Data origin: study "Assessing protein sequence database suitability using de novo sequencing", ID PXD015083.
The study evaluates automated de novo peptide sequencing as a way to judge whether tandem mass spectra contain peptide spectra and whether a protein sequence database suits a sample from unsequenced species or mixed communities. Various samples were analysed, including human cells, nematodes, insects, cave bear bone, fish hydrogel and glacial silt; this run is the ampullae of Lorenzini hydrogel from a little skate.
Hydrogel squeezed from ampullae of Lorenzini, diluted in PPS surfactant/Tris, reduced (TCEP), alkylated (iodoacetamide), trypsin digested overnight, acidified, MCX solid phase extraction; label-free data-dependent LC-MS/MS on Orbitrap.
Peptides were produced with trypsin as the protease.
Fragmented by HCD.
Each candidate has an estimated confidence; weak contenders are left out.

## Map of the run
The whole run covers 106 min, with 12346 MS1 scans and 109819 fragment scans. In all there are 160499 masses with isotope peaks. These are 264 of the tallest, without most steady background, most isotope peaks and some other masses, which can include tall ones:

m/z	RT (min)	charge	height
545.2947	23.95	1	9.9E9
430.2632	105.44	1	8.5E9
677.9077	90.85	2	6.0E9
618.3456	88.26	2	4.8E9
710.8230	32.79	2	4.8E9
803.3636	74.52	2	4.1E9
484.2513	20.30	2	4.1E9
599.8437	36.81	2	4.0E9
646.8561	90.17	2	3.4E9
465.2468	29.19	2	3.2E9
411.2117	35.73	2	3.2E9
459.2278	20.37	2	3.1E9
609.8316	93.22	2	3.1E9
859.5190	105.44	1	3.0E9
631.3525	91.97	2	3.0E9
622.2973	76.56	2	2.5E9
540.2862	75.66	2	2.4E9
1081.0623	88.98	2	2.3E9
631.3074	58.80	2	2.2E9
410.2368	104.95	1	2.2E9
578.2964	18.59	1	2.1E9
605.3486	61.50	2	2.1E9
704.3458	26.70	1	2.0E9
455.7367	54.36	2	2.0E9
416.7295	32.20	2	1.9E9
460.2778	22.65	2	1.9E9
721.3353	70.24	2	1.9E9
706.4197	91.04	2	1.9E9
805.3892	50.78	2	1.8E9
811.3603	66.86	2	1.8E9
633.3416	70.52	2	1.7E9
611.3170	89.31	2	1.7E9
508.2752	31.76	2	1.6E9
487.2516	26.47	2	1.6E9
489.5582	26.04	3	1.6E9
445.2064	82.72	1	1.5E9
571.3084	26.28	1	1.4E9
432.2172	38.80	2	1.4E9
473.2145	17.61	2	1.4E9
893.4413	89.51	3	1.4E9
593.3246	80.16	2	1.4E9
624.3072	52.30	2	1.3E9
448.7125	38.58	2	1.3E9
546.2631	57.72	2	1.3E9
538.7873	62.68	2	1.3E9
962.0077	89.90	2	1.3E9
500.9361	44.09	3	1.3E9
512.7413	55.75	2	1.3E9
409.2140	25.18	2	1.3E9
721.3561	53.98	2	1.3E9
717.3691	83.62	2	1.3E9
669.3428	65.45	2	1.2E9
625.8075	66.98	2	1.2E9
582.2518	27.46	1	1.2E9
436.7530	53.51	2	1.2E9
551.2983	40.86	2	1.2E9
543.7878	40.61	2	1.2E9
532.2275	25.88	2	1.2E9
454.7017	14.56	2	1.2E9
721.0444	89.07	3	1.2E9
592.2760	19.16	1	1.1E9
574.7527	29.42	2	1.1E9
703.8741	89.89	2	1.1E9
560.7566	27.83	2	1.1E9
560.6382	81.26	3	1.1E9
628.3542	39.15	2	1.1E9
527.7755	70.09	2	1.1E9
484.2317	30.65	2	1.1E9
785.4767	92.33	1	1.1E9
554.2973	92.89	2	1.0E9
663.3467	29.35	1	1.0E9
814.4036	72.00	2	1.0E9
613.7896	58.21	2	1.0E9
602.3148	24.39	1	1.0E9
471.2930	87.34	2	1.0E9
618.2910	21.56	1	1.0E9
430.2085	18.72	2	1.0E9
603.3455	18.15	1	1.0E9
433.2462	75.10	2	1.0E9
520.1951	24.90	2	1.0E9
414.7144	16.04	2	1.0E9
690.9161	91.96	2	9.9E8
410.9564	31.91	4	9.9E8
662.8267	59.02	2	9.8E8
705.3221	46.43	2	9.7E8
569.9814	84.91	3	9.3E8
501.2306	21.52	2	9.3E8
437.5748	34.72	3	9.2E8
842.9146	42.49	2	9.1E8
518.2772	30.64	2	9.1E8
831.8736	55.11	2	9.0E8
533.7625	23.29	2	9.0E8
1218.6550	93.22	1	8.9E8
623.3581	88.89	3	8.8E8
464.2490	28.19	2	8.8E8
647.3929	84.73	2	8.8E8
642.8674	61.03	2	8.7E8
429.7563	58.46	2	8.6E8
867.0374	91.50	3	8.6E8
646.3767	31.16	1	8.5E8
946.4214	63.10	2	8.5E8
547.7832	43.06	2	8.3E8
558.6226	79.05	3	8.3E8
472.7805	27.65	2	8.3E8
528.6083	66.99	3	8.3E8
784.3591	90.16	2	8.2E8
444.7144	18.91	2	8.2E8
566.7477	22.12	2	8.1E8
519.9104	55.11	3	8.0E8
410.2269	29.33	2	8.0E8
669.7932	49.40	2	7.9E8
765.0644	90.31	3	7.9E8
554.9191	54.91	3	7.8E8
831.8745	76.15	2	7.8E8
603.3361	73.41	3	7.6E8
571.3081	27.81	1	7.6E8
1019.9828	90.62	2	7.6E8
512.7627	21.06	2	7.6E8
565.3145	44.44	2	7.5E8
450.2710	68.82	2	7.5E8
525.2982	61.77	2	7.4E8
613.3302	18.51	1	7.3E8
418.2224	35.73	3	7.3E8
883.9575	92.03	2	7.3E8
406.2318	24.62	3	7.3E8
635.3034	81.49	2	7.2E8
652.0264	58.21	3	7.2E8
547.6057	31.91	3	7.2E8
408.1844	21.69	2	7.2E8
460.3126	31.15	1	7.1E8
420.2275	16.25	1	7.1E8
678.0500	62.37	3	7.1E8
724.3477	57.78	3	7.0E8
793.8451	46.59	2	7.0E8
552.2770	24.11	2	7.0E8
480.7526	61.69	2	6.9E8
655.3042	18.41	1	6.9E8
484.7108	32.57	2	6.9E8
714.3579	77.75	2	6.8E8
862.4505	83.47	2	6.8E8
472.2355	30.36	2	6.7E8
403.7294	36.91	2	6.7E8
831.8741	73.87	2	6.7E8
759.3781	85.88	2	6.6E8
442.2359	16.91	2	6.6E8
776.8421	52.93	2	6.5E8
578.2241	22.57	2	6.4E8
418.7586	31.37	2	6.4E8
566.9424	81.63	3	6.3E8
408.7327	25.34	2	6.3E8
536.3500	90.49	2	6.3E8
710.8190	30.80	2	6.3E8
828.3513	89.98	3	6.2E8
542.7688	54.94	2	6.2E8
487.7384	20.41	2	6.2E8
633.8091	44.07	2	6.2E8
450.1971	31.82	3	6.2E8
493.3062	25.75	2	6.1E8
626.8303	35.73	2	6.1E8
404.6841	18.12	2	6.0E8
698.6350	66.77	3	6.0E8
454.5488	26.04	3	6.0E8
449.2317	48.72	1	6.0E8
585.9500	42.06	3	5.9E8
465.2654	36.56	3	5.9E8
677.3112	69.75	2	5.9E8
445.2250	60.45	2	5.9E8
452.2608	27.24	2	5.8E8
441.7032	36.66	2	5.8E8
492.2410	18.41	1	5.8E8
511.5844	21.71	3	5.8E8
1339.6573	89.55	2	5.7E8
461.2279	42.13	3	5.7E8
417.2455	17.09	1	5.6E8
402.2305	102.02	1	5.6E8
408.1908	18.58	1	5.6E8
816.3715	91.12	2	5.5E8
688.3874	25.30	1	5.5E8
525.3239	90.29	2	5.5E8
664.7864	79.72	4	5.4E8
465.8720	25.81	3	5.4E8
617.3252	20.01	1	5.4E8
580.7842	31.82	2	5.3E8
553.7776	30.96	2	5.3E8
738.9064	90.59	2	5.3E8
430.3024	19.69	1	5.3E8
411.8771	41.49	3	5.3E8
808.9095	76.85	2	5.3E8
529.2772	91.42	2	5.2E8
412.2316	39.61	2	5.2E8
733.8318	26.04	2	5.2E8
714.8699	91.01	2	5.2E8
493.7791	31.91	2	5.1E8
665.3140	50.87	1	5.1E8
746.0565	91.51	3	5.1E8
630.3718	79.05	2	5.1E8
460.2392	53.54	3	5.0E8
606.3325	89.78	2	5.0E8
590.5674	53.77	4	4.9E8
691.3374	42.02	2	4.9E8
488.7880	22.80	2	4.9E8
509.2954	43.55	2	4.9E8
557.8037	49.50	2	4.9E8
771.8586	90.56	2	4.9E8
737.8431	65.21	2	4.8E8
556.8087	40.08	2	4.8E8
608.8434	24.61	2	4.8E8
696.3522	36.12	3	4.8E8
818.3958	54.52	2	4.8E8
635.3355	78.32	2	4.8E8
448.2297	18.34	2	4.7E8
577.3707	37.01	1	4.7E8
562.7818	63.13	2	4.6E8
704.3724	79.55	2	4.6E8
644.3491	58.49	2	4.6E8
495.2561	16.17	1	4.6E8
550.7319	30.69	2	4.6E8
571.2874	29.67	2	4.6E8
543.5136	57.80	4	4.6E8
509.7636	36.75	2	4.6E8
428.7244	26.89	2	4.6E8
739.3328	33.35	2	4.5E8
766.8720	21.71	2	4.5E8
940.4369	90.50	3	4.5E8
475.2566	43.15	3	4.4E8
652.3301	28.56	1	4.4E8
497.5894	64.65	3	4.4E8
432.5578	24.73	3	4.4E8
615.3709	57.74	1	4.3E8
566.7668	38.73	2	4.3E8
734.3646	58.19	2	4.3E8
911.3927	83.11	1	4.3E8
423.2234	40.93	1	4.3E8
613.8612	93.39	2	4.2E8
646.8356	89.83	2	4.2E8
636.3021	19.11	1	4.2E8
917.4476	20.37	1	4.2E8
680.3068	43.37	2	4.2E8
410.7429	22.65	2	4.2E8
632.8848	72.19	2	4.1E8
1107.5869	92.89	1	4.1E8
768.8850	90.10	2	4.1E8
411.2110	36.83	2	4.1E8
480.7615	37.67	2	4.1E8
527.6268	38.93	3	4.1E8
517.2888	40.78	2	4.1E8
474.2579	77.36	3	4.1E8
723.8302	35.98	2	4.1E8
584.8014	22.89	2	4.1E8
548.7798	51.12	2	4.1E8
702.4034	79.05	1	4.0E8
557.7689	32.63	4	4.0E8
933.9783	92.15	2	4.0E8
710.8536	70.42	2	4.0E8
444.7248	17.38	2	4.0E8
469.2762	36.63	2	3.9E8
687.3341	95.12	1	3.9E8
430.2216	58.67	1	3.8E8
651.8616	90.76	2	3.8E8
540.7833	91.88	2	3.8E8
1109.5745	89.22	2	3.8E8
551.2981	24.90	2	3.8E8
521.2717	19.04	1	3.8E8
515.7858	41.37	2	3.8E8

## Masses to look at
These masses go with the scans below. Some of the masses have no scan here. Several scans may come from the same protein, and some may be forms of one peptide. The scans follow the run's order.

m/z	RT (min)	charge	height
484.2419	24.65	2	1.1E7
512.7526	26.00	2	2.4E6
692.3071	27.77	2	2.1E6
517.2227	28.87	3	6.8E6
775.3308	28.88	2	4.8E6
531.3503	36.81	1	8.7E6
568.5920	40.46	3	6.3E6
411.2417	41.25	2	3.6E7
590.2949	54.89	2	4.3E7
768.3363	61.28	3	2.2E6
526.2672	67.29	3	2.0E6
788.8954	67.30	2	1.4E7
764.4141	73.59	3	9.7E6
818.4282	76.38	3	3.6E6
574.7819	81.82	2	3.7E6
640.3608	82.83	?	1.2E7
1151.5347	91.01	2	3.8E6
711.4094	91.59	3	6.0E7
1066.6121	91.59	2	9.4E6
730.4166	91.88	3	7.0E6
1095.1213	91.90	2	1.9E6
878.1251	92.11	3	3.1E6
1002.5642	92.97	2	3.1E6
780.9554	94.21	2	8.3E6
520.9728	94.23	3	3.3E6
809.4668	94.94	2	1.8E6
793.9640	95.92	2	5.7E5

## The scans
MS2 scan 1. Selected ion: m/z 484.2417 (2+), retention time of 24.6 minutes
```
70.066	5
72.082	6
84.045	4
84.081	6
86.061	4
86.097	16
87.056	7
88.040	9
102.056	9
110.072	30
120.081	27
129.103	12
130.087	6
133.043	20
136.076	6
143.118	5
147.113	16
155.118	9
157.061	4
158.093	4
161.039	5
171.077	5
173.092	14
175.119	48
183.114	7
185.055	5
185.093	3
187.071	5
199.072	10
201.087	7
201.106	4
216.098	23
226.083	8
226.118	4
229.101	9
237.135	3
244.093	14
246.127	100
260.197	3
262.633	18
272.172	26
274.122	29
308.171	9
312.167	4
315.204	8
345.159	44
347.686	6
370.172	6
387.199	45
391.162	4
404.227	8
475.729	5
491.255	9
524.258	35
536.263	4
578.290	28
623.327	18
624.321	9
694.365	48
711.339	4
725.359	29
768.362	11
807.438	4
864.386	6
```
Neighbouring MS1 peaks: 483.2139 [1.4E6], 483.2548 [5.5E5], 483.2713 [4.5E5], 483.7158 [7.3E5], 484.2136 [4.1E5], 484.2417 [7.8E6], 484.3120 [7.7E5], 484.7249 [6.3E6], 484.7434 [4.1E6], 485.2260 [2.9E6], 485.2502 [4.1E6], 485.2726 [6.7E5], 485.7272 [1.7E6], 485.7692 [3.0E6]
ID: C[+57.0215]LAVHPDR
Posterior probability: 99%
Alternatives: -
Source protein: Echinoderm microtubule-associated protein-like 1 (EML1, O00423, Homo sapiens)
Peaks accounted for: a2 at 246.127; y1 at 175.119; y6 at 694.365; y3 at 387.199; b3 at 345.159; y4 at 524.258; H immonium at 110.072; b2 at 274.122; a1 at 133.043; y5 at 623.327; y4++ at 262.633; L/I immonium at 86.097; internal AVH at 308.171; D immonium at 88.040; y7++ at 404.227; y6++ at 347.686; V immonium at 72.082; y3-NH3 at 370.172; P immonium at 70.066; precursor-NH3++ at 475.729; y1-NH3 at 158.093; y5++ at 312.167; internal VH at 237.135

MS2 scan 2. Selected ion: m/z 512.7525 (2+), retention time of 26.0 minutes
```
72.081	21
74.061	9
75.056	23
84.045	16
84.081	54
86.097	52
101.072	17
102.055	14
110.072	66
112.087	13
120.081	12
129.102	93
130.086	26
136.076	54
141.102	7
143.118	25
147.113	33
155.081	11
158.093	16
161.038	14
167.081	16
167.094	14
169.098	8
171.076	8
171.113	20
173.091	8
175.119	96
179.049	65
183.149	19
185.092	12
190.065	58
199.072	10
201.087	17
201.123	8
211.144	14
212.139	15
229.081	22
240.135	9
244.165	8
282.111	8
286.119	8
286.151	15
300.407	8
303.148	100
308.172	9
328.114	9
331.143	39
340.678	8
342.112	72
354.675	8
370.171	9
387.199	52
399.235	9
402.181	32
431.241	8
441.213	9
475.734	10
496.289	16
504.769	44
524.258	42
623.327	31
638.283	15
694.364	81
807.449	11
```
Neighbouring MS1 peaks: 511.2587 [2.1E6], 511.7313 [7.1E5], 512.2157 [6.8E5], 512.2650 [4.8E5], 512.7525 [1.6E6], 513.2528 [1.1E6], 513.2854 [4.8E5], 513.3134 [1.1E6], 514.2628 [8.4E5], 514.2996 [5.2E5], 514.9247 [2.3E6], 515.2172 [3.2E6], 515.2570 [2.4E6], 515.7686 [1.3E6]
Compared with scan 1, this peptide measures about 57.02 Da heavier. Recurring here: scan 1's y1, y3, y4, y5 and y6. Shifted by that mass: that scan's b2 to 331.143, b3 to 402.181.
ID: [+57.0215]-C[+57.0215]LAVHPDR
Posterior probability: 70%
Alternatives: -
Source protein: Echinoderm microtubule-associated protein-like 1 (EML1, O00423, Homo sapiens), if the peptide is right
Peaks accounted for: a2 at 303.148; y1 at 175.119; y6 at 694.364; H immonium at 110.072; a1 at 190.065; y3 at 387.199; L/I immonium at 86.097; y4 at 524.258; b2 at 331.143; b3 at 402.181; y5 at 623.327; internal AV-CO at 143.118; V immonium at 72.081; internal AV at 171.113; y1-NH3 at 158.093; R-NH3 immonium at 112.087; y7 at 807.449; internal AVH at 308.172; y3-NH3 at 370.171

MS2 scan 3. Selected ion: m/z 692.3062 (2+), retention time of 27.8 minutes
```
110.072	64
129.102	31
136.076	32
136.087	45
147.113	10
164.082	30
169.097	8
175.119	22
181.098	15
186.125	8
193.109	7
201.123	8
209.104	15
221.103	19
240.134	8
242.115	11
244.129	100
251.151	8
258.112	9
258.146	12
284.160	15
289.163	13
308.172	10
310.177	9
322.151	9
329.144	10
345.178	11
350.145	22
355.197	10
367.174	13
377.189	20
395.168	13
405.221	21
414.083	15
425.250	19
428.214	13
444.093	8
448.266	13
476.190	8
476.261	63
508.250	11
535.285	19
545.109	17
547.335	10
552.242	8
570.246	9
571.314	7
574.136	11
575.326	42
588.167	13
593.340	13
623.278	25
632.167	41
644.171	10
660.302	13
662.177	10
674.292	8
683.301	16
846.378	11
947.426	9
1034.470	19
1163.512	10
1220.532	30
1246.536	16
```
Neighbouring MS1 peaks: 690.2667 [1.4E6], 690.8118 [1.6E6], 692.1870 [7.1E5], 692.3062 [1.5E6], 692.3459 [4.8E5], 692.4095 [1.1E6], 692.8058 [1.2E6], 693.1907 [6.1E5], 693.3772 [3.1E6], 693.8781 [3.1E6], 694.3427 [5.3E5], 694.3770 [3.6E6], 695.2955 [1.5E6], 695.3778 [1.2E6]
ID: [+26.0157]-HGESTWNQENR
Posterior probability: 85%
Alternatives: -
Source protein: Phosphoglycerate mutase 2 (PGAM2, P15259, Homo sapiens)
Peaks accounted for: H immonium at 110.072; a1 at 136.087; y10 at 1220.532; b1 at 164.082; b3 at 350.145; y1 at 175.119; y8 at 1034.470; b2 at 221.103; precursor-H2O++ at 683.301; y2 at 289.163; y5 at 660.302; y6 at 846.378; y9 at 1163.512; y7 at 947.426; a3 at 322.151; a2 at 193.109

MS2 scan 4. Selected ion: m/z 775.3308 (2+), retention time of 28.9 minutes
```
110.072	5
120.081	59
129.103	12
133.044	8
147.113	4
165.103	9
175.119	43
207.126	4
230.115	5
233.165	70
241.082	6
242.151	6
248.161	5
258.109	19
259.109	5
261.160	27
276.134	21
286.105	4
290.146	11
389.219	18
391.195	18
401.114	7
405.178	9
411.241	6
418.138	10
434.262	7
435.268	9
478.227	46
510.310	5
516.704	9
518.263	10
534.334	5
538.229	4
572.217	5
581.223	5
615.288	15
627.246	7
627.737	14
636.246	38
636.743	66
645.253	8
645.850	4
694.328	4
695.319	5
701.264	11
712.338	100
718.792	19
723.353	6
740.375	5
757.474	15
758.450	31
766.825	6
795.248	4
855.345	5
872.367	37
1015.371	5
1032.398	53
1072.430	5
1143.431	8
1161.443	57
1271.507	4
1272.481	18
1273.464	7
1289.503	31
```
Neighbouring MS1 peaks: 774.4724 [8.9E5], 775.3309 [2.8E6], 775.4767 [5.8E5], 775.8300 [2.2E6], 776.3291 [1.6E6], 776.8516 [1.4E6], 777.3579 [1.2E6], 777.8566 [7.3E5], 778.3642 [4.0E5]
ID: LFQEC[+57.0215]C[+57.0215]PHSTDR
Posterior probability: 99%
Alternatives: -
Source protein: Heterogeneous nuclear ribonucleoprotein K (HNRNPK, P61978, Homo sapiens)
Peaks accounted for: y6 at 712.338; a2 at 233.165; y10-NH3++ at 636.743; F immonium at 120.081; y9 at 1161.443; y8 at 1032.398; y4 at 478.227; y1 at 175.119; y10-H2O++ at 636.246; y7 at 872.367; y10 at 1289.503; b2 at 261.160; internal FQ at 276.134; internal QE at 258.109; y11++ at 718.792; y3 at 391.195; b3 at 389.219; y10-NH3 at 1272.481; y5 at 615.288; y2 at 290.146; internal QEC[+57.0215] at 418.138; b4 at 518.263; y8++ at 516.704; internal FQE at 405.178; C(cam) immonium at 133.044; y9-H2O at 1143.431; y10++ at 645.253; precursor-NH3++ at 766.825; internal QE-CO at 230.115; y8-NH3 at 1015.371; H immonium at 110.072; b8 at 1072.430; y9++ at 581.223; y6-NH3 at 695.319; y7-NH3 at 855.345; y9-H2O++ at 572.217; internal PHSTD at 538.229; y6-H2O at 694.328

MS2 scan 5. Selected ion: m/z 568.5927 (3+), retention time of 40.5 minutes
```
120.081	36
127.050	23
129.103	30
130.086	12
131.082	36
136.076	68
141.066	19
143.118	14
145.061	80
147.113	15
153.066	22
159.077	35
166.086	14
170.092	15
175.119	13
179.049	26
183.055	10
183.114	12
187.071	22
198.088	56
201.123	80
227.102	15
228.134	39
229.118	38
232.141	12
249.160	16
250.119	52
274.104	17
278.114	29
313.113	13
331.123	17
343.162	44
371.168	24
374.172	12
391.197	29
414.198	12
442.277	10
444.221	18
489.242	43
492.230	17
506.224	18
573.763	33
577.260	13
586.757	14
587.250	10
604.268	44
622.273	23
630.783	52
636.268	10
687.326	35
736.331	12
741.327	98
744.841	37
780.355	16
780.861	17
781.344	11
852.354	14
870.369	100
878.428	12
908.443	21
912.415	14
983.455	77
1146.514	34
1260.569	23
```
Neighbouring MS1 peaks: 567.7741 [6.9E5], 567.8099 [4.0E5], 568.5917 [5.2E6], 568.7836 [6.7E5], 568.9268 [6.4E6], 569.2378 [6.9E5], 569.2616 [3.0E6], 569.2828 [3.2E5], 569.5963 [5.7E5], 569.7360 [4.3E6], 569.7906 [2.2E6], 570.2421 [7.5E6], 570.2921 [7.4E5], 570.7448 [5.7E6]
ID: no peptide assigned

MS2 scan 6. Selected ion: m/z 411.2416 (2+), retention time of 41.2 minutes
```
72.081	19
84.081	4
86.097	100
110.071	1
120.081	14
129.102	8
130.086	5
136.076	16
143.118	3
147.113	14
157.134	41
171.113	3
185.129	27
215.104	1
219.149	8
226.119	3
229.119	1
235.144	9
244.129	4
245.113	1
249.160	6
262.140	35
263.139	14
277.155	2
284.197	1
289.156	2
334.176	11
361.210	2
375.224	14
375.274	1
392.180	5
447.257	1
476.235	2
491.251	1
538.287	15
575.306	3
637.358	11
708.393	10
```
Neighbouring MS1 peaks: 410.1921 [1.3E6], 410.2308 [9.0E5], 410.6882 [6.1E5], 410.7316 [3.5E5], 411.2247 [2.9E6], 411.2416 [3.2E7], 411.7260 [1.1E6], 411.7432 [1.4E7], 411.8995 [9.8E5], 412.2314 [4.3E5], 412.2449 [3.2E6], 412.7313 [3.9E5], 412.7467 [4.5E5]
ID: LAVYIDK
Posterior probability: 99%
Alternatives: -
Source protein: Lamin-B1 (LMNB1, P20700, Homo sapiens)
Peaks accounted for: L/I immonium at 86.097; a2 at 157.134; y2 at 262.140; b2 at 185.129; V immonium at 72.081; Y immonium at 136.076; y4 at 538.287; internal VY at 263.139; y1 at 147.113; y3 at 375.224; internal AVY at 334.176; y5 at 637.358; y6 at 708.393; internal VY-CO at 235.144; y1-H2O at 129.102; internal YI-CO at 249.160; y1-NH3 at 130.086; internal YID at 392.180; y2-H2O at 244.129; K-NH3 immonium at 84.081; internal AV at 171.113; internal AV-CO at 143.118; internal YI at 277.155; y2-NH3 at 245.113; b3 at 284.197; internal VYID at 491.251; internal ID at 229.119; b4 at 447.257

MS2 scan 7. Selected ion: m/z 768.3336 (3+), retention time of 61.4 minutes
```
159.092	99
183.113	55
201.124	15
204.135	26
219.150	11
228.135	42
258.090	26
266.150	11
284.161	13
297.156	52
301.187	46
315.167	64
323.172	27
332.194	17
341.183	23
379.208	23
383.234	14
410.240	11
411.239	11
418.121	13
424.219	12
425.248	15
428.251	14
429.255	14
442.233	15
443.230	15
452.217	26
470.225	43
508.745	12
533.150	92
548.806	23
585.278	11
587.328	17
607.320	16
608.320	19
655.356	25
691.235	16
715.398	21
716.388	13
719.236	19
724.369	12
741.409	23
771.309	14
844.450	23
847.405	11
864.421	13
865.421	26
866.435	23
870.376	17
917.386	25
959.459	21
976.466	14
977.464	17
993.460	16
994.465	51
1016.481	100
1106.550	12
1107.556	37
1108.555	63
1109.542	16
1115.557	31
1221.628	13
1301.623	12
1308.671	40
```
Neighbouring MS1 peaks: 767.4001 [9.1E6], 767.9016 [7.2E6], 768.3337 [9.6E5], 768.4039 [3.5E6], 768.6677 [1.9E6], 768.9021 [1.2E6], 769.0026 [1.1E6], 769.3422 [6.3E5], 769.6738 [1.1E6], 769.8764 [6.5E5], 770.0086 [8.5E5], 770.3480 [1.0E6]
ID: [+26.0157]-VGTGEPC[+57.0215]C[+57.0215]DWVGDEGAGHFVK
Posterior probability: 85%
Alternatives: -
Source protein: 6-phosphogluconate dehydrogenase, decarboxylating (PGD, P52209, Homo sapiens)
Peaks accounted for: y10 at 1016.481; W immonium at 159.092; internal PC[+57.0215]C[+57.0215]D at 533.150; b2 at 183.113; b5 at 470.225; y11 at 1115.557; b4-H2O at 323.172; b5-H2O at 452.217; y16++ at 917.386; b4 at 341.183; y7 at 715.398; y9 at 959.459; y5 at 587.328; a5 at 442.233; b3 at 284.161; internal PC[+57.0215]C[+57.0215] at 418.121; y10++ at 508.745; y12 at 1301.623; b3-H2O at 266.150

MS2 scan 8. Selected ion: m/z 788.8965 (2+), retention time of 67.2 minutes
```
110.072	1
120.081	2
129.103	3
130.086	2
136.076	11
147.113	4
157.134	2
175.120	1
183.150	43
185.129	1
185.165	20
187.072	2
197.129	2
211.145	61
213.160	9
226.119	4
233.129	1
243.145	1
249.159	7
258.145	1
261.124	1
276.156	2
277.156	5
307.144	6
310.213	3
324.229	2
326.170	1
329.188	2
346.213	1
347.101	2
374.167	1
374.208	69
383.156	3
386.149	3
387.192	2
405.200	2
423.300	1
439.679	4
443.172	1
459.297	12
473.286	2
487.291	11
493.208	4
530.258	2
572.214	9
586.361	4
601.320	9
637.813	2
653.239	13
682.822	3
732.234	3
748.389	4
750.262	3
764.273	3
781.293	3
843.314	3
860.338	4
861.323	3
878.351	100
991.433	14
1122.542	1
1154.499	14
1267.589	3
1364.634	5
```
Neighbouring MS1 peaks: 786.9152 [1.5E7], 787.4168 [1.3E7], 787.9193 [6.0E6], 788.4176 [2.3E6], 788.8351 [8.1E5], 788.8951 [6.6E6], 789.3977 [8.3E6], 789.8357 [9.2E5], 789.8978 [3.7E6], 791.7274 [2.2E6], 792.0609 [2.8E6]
ID: VIPLYIPQC[+57.0215]GEC[+57.0215]K
Posterior probability: 99%
Alternatives: -
Source protein: S-(hydroxymethyl)glutathione dehydrogenase (ADH5, A0A452R828, Ursus americanus)
Peaks accounted for: y7 at 878.351; internal PLY at 374.208; internal IP at 211.145; internal IP-CO at 183.150; a2 at 185.165; y8 at 991.433; y9 at 1154.499; y5 at 653.239; Y immonium at 136.076; internal IPLY at 487.291; b2 at 213.160; internal PQC[+57.0215]GE at 572.214; internal LY-CO at 249.159; y2 at 307.144; y11 at 1364.634; internal LY at 277.156; y7++ at 439.679; y4 at 493.208; y7-H2O at 860.338; b5 at 586.361; y1 at 147.113; internal PQ at 226.119; y1-H2O at 129.103; internal PQC[+57.0215] at 386.149; y10 at 1267.589; y6 at 781.293; y11++ at 682.822; y7-NH3 at 861.323; b3 at 310.213; y6-NH3 at 764.273; internal C[+57.0215]GE at 347.101; y1-NH3 at 130.086; internal GE at 187.072; internal IPL at 324.229; internal PQC[+57.0215]G at 443.172; b4 at 423.300

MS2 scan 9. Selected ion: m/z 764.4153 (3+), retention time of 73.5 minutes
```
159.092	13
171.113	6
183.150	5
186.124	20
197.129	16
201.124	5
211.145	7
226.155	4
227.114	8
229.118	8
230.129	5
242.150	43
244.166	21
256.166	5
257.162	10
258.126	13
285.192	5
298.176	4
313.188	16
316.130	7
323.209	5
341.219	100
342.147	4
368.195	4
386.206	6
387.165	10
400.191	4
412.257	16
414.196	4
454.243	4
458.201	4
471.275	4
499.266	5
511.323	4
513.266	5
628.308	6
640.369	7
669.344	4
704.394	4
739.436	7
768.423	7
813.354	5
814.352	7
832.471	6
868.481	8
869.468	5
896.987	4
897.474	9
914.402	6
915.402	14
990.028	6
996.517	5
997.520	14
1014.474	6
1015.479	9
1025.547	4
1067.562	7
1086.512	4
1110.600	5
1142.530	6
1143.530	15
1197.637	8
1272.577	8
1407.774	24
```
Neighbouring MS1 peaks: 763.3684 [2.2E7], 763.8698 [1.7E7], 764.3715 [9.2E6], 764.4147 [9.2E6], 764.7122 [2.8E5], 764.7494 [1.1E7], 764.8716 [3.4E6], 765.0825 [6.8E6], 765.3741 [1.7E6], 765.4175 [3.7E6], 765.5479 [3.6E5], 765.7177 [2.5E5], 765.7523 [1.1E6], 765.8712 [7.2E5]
ID: AAVAWEAGKPLSIEEVEVAPPK
Posterior probability: 99%
Alternatives: -
Source protein: S-(hydroxymethyl)glutathione dehydrogenase (ADH5, A0A452R828, Ursus americanus)
Peaks accounted for: y3 at 341.219; b3 at 242.150; y13 at 1407.774; y2 at 244.166; internal GK at 186.124; b4 at 313.188; y4 at 412.257; y9 at 997.520; W immonium at 159.092; internal AWE at 387.165; internal AGK at 257.162; y8 at 868.481; y11 at 1197.637; internal EV at 229.118; y6 at 640.369; internal PL at 211.145; internal WE at 316.130; y7 at 739.436; y16++ at 832.471; internal EAGK at 386.206; y18++ at 990.028; b6 at 628.308; y3++ at 171.113; y5++ at 256.166; internal PL-CO at 183.150; b5 at 499.266; internal LS at 201.124; a4 at 285.192; y3-H2O at 323.209; y10 at 1110.600; y13++ at 704.394; internal AWEA at 458.201; y17++ at 896.987; a5 at 471.275; y5 at 511.323; y2-H2O at 226.155; y19++ at 1025.547; internal PLSIEE at 669.344; internal PLS at 298.176

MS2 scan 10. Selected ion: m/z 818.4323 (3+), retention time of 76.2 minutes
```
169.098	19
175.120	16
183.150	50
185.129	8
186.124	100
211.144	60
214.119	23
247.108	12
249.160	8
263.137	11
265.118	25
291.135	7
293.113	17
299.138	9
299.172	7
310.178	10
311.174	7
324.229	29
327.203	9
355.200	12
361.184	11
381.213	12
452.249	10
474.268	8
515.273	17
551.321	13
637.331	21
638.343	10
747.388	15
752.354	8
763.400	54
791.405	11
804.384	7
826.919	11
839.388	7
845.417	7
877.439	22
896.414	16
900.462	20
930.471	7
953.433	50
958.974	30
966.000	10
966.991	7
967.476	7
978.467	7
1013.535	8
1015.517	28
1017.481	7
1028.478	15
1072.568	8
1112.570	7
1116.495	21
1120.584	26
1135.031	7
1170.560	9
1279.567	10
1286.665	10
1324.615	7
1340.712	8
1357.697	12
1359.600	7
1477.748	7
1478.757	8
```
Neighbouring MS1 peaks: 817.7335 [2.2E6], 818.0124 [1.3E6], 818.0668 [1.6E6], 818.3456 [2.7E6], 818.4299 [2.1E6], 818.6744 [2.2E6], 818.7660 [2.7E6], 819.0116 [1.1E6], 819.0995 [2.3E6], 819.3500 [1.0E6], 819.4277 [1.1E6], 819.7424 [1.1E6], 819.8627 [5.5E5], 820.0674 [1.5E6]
ID: no confident match

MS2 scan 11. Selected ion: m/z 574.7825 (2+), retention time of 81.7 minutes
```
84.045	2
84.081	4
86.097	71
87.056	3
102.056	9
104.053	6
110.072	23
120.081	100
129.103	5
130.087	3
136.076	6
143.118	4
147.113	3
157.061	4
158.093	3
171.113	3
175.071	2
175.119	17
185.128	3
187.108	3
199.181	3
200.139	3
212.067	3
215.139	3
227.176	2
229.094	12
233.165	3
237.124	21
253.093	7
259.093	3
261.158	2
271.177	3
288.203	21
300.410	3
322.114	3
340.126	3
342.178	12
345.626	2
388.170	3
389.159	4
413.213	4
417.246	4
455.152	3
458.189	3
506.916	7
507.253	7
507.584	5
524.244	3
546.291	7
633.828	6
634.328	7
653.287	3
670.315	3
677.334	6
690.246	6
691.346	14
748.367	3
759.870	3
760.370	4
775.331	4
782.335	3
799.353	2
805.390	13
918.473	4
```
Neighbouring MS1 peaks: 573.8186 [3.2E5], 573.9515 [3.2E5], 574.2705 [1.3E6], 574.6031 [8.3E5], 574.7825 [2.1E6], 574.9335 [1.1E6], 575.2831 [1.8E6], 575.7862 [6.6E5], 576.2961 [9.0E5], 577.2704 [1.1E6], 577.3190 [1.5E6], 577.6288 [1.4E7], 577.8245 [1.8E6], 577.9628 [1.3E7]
ID: NNLAGAEELFA
Posterior probability: 99%
Alternatives: -
Source protein: Clathrin heavy chain 1 (CLTC, Q00610, Homo sapiens)
Peaks accounted for: F immonium at 120.081; L/I immonium at 86.097; y2 at 237.124; b2 at 229.094; b3 at 342.178; E immonium at 102.056; b4 at 413.213; internal EE at 259.093; internal LF-CO at 233.165; b6-NH3 at 524.244; b8-NH3 at 782.335; a1 at 87.056; b2-NH3 at 212.067; b7-NH3 at 653.287; b7 at 670.315; internal LA at 185.128; b8 at 799.353; E-H2O immonium at 84.045; internal LF at 261.158

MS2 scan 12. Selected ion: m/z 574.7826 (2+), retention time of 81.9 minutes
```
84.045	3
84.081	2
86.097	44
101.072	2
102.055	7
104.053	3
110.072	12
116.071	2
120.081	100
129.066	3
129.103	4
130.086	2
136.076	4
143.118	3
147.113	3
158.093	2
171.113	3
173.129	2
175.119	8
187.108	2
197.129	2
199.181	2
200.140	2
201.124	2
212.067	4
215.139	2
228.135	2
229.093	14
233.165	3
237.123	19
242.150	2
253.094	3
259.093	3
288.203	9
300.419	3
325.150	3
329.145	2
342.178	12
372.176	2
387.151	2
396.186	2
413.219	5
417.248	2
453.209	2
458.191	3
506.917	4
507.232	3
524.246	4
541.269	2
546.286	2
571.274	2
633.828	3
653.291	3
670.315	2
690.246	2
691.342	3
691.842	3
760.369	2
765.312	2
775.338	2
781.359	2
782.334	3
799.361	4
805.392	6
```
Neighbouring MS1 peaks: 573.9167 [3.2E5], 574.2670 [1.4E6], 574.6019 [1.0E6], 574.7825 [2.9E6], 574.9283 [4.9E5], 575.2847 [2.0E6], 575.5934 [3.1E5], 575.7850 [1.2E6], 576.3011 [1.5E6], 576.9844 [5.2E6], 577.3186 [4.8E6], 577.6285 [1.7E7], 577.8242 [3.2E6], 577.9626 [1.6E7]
Same precursor as scan 11 and at about the same time. Recurring here: that scan's b2, b3, b4, b7, b8 and y2.
ID: NNLAGAEELFA
Posterior probability: 99%
Alternatives: -
Source protein: Clathrin heavy chain 1 (CLTC, Q00610, Homo sapiens)
Peaks accounted for: F immonium at 120.081; L/I immonium at 86.097; y2 at 237.123; b2 at 229.093; b3 at 342.178; E immonium at 102.055; b4 at 413.219; b6-NH3 at 524.246; b8 at 799.361; b2-NH3 at 212.067; b8-NH3 at 782.334; internal EE at 259.093; internal AG at 129.066; b7-NH3 at 653.291; b3-NH3 at 325.150; E-H2O immonium at 84.045; b7 at 670.315; internal AG-CO at 101.072; b5-NH3 at 453.209; internal NL-CO at 200.140; b6 at 541.269; internal GAEE at 387.151; internal NL at 228.135; internal AGAE at 329.145; b4-NH3 at 396.186; internal LAG at 242.150; internal EEL at 372.176

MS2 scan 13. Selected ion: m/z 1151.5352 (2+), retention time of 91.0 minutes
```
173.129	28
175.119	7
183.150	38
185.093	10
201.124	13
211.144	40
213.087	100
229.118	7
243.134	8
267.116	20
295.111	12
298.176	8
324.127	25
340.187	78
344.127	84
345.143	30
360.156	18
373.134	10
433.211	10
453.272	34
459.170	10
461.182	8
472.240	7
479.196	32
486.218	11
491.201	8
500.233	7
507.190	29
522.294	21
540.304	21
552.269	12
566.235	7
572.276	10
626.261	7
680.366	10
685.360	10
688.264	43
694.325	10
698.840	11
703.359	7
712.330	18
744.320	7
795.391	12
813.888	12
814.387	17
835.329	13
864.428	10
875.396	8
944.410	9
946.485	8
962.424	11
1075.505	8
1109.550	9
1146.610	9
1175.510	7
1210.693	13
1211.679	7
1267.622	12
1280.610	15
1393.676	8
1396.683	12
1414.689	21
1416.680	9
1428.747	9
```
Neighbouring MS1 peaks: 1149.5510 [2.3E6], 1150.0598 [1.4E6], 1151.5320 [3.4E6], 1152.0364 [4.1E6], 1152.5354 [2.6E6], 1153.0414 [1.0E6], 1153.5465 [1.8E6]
ID: GVDDLDFFIGDEAIDKPTYAT
Posterior probability: 80%
Alternatives: -
Source protein: Actin-related protein 3B (ACTR3B, Q9P1U1, Homo sapiens), if the peptide is right
Peaks accounted for: y12 at 1280.610; y5 at 552.269; y7 at 795.391; y6 at 680.366; y13 at 1393.676; a5 at 472.240; b5 at 500.233; b7-H2O at 744.320

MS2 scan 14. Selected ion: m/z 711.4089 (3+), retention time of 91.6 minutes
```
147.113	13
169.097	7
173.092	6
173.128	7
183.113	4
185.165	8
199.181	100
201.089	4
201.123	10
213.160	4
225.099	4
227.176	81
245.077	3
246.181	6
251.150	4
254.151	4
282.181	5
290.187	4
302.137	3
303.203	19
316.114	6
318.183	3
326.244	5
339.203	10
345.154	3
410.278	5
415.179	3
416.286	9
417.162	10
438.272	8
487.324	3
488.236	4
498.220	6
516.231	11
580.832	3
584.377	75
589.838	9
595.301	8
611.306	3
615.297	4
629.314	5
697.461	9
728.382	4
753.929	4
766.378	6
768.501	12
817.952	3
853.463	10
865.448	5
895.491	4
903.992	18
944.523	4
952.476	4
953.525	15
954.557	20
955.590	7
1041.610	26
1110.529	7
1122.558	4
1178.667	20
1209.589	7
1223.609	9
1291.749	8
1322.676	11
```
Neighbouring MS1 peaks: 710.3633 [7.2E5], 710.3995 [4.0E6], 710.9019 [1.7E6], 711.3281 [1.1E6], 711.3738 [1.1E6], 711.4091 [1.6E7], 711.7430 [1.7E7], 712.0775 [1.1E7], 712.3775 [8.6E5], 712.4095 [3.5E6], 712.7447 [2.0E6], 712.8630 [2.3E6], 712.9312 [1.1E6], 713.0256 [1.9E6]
ID: ILVTAEDVLHSWAIPALGVK
Posterior probability: 99%
Alternatives: -
Source protein: Cytochrome c oxidase subunit 2 (COX2, G9L9I2, Leucoraja erinaceus)
Peaks accounted for: a2 at 199.181; b2 at 227.176; y6 at 584.377; y10 at 1041.610; b9 at 954.557; y11 at 1178.667; y3 at 303.203; y17++ at 903.992; y18++ at 953.525; y1 at 147.113; y8 at 768.501; internal VT at 201.123; internal PALG at 339.203; y16++ at 853.463; internal TAED at 417.162; y4 at 416.286; y7 at 697.461; y11++ at 589.838; internal PALGV at 438.272; internal LV-CO at 185.165; y12 at 1291.749; internal PA at 169.097; internal VT-CO at 173.128; internal AED at 316.114; internal TA at 173.092; y2 at 246.181; b3 at 326.244; internal AIP at 282.181; internal LH at 251.150; internal VT-H2O at 183.113; internal HS at 225.099; internal AE at 201.089; internal LV at 213.160; y18-H2O++ at 944.523; y15++ at 817.952; y11-H2O++ at 580.832; internal TAE at 302.137; internal SWA at 345.154; y5 at 487.324; internal ED at 245.077

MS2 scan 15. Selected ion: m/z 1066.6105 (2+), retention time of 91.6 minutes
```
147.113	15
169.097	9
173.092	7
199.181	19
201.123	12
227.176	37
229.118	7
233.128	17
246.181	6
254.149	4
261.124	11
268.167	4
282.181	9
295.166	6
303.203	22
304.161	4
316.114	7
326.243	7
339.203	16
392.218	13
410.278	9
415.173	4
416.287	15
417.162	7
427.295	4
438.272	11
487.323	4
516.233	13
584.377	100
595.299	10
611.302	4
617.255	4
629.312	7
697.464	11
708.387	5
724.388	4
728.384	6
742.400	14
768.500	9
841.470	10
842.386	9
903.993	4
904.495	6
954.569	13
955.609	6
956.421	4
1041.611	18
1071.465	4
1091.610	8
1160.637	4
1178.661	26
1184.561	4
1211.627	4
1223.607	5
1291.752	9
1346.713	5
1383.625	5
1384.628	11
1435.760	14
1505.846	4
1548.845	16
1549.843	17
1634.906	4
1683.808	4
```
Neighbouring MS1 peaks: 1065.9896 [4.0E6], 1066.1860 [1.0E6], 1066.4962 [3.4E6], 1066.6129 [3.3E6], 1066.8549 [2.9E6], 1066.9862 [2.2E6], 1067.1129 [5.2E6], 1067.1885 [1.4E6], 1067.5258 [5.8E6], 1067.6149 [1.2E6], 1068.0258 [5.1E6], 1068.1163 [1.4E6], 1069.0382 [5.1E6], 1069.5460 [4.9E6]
Same neutral mass as scan 14, in a different charge state and at about the same time. Shared peaks include scan 14's y4, y5, y6, y7, y8, y10, y12 and y17++.
ID: ILVTAEDVLHSWAIPALGVK
Posterior probability: 99%
Alternatives: -
Source protein: Cytochrome c oxidase subunit 2 (COX2, G9L9I2, Leucoraja erinaceus)
Peaks accounted for: y6 at 584.377; b2 at 227.176; y3 at 303.203; a2 at 199.181; y10 at 1041.611; b14 isotope at 1549.843; b14 at 1548.845; internal PALG at 339.203; y4 at 416.287; y1 at 147.113; b7 at 742.400; b13 at 1435.760; internal VT at 201.123; internal PALGV at 438.272; y7 at 697.464; b8 at 841.470; internal PA at 169.097; y12 at 1291.752; y8 at 768.500; internal AIP at 282.181; b10 at 1091.610; internal TAED at 417.162; internal AED at 316.114; b3 at 326.243; internal TA at 173.092; y2 at 246.181; y17++ isotope at 904.495; b12-H2O at 1346.713; b11-H2O at 1160.637; y14 at 1505.846; b7-H2O at 724.388; y17++ at 903.993; b4 at 427.295; y5 at 487.323; y15 at 1634.906

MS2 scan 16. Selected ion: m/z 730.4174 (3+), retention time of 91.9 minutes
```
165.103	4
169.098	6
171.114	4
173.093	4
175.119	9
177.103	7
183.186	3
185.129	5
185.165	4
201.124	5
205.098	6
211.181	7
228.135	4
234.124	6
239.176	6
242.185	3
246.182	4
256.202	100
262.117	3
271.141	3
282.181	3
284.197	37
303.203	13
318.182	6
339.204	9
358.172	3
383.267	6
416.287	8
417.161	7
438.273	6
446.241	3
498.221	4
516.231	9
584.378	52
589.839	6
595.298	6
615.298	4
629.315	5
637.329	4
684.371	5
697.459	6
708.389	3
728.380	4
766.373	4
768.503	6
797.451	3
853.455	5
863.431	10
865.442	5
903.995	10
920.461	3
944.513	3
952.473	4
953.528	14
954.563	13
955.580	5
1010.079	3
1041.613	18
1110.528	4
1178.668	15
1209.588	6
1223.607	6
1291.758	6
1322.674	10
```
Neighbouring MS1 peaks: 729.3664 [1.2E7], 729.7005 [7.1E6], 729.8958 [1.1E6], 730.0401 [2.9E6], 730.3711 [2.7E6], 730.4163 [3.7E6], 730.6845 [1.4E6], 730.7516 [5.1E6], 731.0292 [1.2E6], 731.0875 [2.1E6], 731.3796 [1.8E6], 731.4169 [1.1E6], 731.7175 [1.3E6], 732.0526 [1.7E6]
Against scan 15, this peptide measures about 57.02 Da heavier. The peaks in common include scan 15's y3, y4, y6, y7, y8, y10, y12 and y17++. Moved by the same mass: that scan's b2 to 284.197, b3 to 383.267.
ID: [+57.0215]-ILVTAEDVLHSWAIPALGVK
Posterior probability: 85%
Alternatives: -
Source protein: Cytochrome c oxidase subunit 2 (COX2, G9L9I2, Leucoraja erinaceus)
Peaks accounted for: a2 at 256.202; y6 at 584.378; b2 at 284.197; y10 at 1041.613; y11 at 1178.668; y18++ at 953.528; y3 at 303.203; y17++ at 903.995; internal PALG at 339.204; y4 at 416.287; internal TAED at 417.161; y8 at 768.503; y11++ at 589.839; internal PALGV at 438.273; internal PA at 169.098; b3 at 383.267; y12 at 1291.758; y7 at 697.459; internal AI at 185.129; internal VT at 201.124; internal TA at 173.093; y2 at 246.182; b1 at 171.114; internal AIP at 282.181; y18-H2O++ at 944.513; y19++ at 1010.079

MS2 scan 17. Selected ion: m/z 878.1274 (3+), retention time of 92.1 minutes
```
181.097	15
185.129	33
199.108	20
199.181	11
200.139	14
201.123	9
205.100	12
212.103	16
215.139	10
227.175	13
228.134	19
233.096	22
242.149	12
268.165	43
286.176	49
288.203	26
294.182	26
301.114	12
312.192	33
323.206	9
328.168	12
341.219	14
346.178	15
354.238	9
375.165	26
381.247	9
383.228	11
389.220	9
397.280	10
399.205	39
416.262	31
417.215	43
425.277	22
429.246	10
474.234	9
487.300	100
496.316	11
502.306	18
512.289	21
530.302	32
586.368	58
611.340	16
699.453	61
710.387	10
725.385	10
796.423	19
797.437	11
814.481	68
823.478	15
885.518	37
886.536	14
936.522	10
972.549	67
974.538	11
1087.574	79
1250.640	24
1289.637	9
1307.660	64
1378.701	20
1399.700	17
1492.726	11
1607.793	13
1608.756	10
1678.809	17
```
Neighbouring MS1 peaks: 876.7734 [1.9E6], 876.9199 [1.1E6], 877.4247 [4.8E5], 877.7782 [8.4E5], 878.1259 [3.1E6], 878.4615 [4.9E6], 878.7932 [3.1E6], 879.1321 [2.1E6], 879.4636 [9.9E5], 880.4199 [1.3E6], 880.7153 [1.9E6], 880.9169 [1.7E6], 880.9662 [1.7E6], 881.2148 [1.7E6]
ID: LRM[+15.9949]LPTIIADNAGYDSADLVAQLR
Posterior probability: 60%
Alternatives: LRMLP[+15.9949]TIIADNAGYDSADLVAQLR (prob. 35%)
Positional isomers that this scan does not fully resolve.
Source protein: T-complex protein 1 subunit beta (CCT2, P78371, Homo sapiens)
Peaks accounted for (top candidate): y4 at 487.300; y10 at 1087.574; y7 at 814.481; y9 at 972.549; y12 at 1307.660; y6 at 699.453; y5 at 586.368; y8 at 885.518; internal IA at 185.129; internal LPT at 312.192; y3 at 416.262; internal LPT-H2O at 294.182; y2 at 288.203; y11 at 1250.640; internal LPTI at 425.277; y13 at 1378.701; internal PT at 199.108; y16 at 1678.809; internal PTIIAD at 611.340; internal PT-H2O at 181.097; internal II at 227.175; internal QL at 242.149; internal ADN at 301.114; internal II-CO at 199.181; internal PTIIA at 496.316; internal TI at 215.139

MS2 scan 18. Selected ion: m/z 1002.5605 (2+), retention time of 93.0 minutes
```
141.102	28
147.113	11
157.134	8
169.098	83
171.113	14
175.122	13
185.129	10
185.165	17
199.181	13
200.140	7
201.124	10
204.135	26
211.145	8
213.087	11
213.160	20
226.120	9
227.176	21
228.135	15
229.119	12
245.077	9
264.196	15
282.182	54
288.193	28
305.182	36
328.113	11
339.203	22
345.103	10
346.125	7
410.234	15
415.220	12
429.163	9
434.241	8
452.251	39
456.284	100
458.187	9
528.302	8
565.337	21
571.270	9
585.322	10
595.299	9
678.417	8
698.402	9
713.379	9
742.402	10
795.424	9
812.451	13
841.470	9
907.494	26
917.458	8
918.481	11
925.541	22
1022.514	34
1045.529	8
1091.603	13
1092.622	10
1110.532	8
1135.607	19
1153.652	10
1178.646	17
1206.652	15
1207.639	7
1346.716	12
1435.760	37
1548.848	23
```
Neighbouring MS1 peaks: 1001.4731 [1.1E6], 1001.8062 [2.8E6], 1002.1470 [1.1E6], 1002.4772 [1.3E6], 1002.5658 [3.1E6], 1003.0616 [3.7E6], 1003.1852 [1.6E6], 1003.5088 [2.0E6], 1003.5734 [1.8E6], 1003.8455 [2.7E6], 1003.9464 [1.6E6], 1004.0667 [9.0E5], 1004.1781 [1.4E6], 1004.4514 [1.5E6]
Against scan 14, the neutral mass is about 128.10 Da lighter. Shared peaks include scan 14's b2. Shifted by that mass: that scan's y4 to 288.193 (y3 here), y6 to 456.284 (y5 here).
ID: ILVTAEDVLHSWAIPALGV
Posterior probability: 90%
Alternatives: -
Source protein: Cytochrome c oxidase subunit 2 (COX2, G9L9I2, Leucoraja erinaceus)
Peaks accounted for: y5 at 456.284; internal AIP at 282.182; b13 at 1435.760; y3 at 288.193; b14 at 1548.848; internal PALG at 339.203; b2 at 227.176; b11 at 1178.646; a2 at 199.181; b10 at 1091.603; b12-H2O at 1346.716; b7 at 742.402; b8 at 841.470

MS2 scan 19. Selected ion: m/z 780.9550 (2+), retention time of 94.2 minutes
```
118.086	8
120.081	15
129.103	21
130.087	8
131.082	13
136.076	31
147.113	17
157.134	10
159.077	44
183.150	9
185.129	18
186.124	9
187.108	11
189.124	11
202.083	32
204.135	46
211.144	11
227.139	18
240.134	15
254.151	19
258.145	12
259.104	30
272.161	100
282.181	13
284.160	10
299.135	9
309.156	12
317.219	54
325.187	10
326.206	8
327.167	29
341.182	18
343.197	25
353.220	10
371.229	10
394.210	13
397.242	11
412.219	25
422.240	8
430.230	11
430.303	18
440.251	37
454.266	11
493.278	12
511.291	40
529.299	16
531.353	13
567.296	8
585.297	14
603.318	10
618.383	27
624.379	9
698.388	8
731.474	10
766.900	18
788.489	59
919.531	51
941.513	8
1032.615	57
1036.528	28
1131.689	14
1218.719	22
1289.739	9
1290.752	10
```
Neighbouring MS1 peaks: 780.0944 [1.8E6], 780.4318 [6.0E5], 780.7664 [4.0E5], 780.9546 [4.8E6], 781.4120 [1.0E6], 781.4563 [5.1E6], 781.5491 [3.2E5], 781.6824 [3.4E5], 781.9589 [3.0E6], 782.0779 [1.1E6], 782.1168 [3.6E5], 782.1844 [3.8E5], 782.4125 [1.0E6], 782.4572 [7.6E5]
ID: SALASVIMGLSTILGK
Posterior probability: 99%
Alternatives: -
Source protein: Serine/threonine-protein phosphatase 2A 65 kDa regulatory subunit A beta isoform (PPP2R1B, P30154, Homo sapiens)
Peaks accounted for: b3 at 272.161; y8 at 788.489; y10 at 1032.615; y3 at 317.219; y9 at 919.531; y2 at 204.135; b2 at 159.077; b6-H2O at 511.291; y6 at 618.383; b5-H2O at 412.219; b4 at 343.197; y12 at 1218.719; y1-H2O at 129.103; b3-H2O at 254.151; y4 at 430.303; internal AL at 185.129; y1 at 147.113; b6 at 529.299; internal ASV-H2O at 240.134; y11 at 1131.689; a2 at 131.082; y5 at 531.353; internal ASV at 258.145; y2-NH3 at 187.108; b5 at 430.230; y7 at 731.474; internal LASV at 371.229; b4-H2O at 325.187; internal AL-CO at 157.134; y2-H2O at 186.124; b7-H2O at 624.379; y1-NH3 at 130.087

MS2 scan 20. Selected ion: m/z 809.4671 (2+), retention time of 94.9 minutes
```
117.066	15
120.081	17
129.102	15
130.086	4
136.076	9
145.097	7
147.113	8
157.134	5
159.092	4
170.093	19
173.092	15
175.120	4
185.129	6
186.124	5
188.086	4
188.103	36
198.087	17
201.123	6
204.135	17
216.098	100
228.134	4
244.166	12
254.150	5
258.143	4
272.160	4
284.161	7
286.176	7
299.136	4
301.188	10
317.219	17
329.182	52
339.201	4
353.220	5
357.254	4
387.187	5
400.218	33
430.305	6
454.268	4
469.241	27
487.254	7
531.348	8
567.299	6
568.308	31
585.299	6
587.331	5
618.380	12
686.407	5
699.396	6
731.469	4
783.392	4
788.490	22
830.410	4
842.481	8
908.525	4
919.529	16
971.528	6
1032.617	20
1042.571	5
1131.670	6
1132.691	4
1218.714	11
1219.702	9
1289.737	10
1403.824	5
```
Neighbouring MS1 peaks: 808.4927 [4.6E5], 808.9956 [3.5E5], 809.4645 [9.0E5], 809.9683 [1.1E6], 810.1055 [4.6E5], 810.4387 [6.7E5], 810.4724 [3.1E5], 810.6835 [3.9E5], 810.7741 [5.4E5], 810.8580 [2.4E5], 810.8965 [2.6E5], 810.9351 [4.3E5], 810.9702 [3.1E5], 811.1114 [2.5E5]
Against scan 19, the neutral mass is about 57.02 Da heavier. Recurring here: scan 19's y5, y6, y7, y8, y9, y10, y11 and y12. Moved by the same mass: scan 19's b2 to 216.098, b3 to 329.182, b4 to 400.218, b5 to 487.254.
ID: [+57.0215]-SALASVIMGLSTILGK
Posterior probability: 75%
Alternatives: -
Source protein: Serine/threonine-protein phosphatase 2A 65 kDa regulatory subunit A beta isoform (PPP2R1B, P30154, Homo sapiens), if the peptide is right
Peaks accounted for: b2 at 216.098; b3 at 329.182; a2 at 188.103; b4 at 400.218; b6-H2O at 568.308; b5-H2O at 469.241; y8 at 788.490; y10 at 1032.617; y3 at 317.219; b2-H2O at 198.087; y2 at 204.135; y9 at 919.529; y1-H2O at 129.102; a1 at 117.066; y6 at 618.380; y12 at 1218.714; y13 at 1289.737; a3 at 301.188; y5 at 531.348; y1 at 147.113; b5 at 487.254; y11 at 1131.670; y4 at 430.305; b7 at 699.396; internal AL at 185.129; internal LS at 201.123; y2-H2O at 186.124; internal LAS-H2O at 254.150; internal AL-CO at 157.134; internal LAS at 272.160; y7 at 731.469; internal ASV at 258.143; y1-NH3 at 130.086

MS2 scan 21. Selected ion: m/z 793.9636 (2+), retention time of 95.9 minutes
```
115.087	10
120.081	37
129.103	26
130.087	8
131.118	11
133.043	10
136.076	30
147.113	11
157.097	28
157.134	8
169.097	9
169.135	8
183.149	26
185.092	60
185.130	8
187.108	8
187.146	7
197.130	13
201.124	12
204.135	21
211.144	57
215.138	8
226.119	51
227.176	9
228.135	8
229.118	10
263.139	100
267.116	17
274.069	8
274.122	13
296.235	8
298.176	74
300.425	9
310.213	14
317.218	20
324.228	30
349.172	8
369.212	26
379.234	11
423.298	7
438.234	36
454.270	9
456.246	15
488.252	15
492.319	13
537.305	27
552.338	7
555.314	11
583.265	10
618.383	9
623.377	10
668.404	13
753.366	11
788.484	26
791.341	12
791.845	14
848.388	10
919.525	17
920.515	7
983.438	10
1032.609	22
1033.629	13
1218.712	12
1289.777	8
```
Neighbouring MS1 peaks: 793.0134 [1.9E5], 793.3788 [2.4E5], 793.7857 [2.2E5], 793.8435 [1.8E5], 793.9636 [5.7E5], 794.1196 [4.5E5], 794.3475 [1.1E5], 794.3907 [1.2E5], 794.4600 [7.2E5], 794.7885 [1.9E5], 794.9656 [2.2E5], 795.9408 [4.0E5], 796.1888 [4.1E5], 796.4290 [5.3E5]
Against scan 19, the neutral mass is about 26.02 Da heavier. The peaks in common include that scan's y1, y2, y3, y6, y8, y9, y10 and y12. Shifted by that mass: that scan's b2 to 185.092, b3 to 298.176, b4 to 369.212, b5 to 456.246, b6 to 555.314.
ID: [+26.0157]-SALASVIMGLSTILGK
Posterior probability: 90%
Alternatives: -
Source protein: Serine/threonine-protein phosphatase 2A 65 kDa regulatory subunit A beta isoform (PPP2R1B, P30154, Homo sapiens)
Peaks accounted for: b3 at 298.176; b2 at 185.092; b5-H2O at 438.234; a2 at 157.097; b6-H2O at 537.305; b4 at 369.212; y1-H2O at 129.103; y8 at 788.484; y10 at 1032.609; y2 at 204.135; y3 at 317.218; y9 at 919.525; b5 at 456.246; b7 at 668.404; y12 at 1218.712; y1 at 147.113; b6 at 555.314; y6 at 618.383; y1-NH3 at 130.087; y2-NH3 at 187.108

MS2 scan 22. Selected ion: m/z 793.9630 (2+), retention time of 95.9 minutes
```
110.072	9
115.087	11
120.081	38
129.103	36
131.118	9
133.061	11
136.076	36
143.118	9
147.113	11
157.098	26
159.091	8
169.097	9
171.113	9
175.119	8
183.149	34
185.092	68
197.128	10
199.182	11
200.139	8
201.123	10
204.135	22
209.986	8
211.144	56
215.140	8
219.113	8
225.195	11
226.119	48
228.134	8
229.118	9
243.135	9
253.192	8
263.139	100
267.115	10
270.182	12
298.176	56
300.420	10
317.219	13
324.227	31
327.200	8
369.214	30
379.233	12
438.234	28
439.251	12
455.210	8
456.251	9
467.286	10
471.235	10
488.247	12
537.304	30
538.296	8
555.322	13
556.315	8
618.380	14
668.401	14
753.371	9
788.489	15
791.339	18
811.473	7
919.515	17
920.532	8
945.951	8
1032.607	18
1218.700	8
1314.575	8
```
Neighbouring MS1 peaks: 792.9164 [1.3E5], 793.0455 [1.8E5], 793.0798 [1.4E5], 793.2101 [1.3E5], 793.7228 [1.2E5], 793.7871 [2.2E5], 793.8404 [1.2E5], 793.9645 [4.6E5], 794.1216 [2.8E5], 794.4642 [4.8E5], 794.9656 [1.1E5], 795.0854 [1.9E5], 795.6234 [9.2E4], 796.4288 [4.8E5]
The same precursor as scan 21 and at about the same time. Recurring here: scan 21's y1, y2, y3, y6, y8, y9, y10 and y12.
ID: [+26.0157]-SALASVIMGLSTILGK
Posterior probability: 90%
Alternatives: -
Source protein: Serine/threonine-protein phosphatase 2A 65 kDa regulatory subunit A beta isoform (PPP2R1B, P30154, Homo sapiens)
Peaks accounted for: b2 at 185.092; b3 at 298.176; y1-H2O at 129.103; b4 at 369.214; b6-H2O at 537.304; b5-H2O at 438.234; a2 at 157.098; y2 at 204.135; y10 at 1032.607; y9 at 919.515; y8 at 788.489; y6 at 618.380; b7 at 668.401; b6 at 555.322; y3 at 317.219; a3 at 270.182; y1 at 147.113; b5 at 456.251; y12 at 1218.700

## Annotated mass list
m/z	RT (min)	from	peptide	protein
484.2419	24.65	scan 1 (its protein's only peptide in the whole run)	C[+57.0215]LAVHPDR	EML1 (rests on one peptide)
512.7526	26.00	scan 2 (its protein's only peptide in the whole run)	[+57.0215]-C[+57.0215]LAVHPDR (uncertain)	EML1, if the peptide is right (rests on one peptide)
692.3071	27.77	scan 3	[+26.0157]-HGESTWNQENR	PGAM2
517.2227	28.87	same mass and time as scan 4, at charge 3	LFQEC[+57.0215]C[+57.0215]PHSTDR	HNRNPK
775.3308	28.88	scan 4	LFQEC[+57.0215]C[+57.0215]PHSTDR	HNRNPK
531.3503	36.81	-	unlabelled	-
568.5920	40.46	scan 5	unlabelled	-
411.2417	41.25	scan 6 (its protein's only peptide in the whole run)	LAVYIDK	LMNB1 (rests on one peptide)
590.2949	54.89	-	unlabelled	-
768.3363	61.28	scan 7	[+26.0157]-VGTGEPC[+57.0215]C[+57.0215]DWVGDEGAGHFVK	PGD
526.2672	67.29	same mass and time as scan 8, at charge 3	VIPLYIPQC[+57.0215]GEC[+57.0215]K	ADH5
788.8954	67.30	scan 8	VIPLYIPQC[+57.0215]GEC[+57.0215]K	ADH5
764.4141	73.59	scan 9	AAVAWEAGKPLSIEEVEVAPPK	ADH5
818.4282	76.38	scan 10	unlabelled	-
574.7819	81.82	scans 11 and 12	NNLAGAEELFA	CLTC
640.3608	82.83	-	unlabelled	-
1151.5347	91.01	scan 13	GVDDLDFFIGDEAIDKPTYAT (uncertain)	ACTR3B, if the peptide is right
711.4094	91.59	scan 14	ILVTAEDVLHSWAIPALGVK	COX2
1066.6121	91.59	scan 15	ILVTAEDVLHSWAIPALGVK	COX2
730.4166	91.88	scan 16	[+57.0215]-ILVTAEDVLHSWAIPALGVK	COX2
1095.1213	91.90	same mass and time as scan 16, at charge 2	[+57.0215]-ILVTAEDVLHSWAIPALGVK	COX2
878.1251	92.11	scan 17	LRM[+15.9949]LPTIIADNAGYDSADLVAQLR (site uncertain)	CCT2
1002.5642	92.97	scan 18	ILVTAEDVLHSWAIPALGV	COX2
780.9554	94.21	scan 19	SALASVIMGLSTILGK	PPP2R1B
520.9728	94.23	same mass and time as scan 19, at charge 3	SALASVIMGLSTILGK	PPP2R1B
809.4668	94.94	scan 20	[+57.0215]-SALASVIMGLSTILGK (uncertain)	PPP2R1B, if the peptide is right
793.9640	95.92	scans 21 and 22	[+26.0157]-SALASVIMGLSTILGK	PPP2R1B

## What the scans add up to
- Scans 8 and 9: 2 peptides of S-(hydroxymethyl)glutathione dehydrogenase (ADH5, A0A452R828, Ursus americanus). These scans cover residues 10-31 and 89-101 of its 374 residues.
- Scans 14, 15, 16 and 18: 2 peptides of Cytochrome c oxidase subunit 2 (COX2, G9L9I2, Leucoraja erinaceus). These scans cover residues 152-171 of its 230 residues.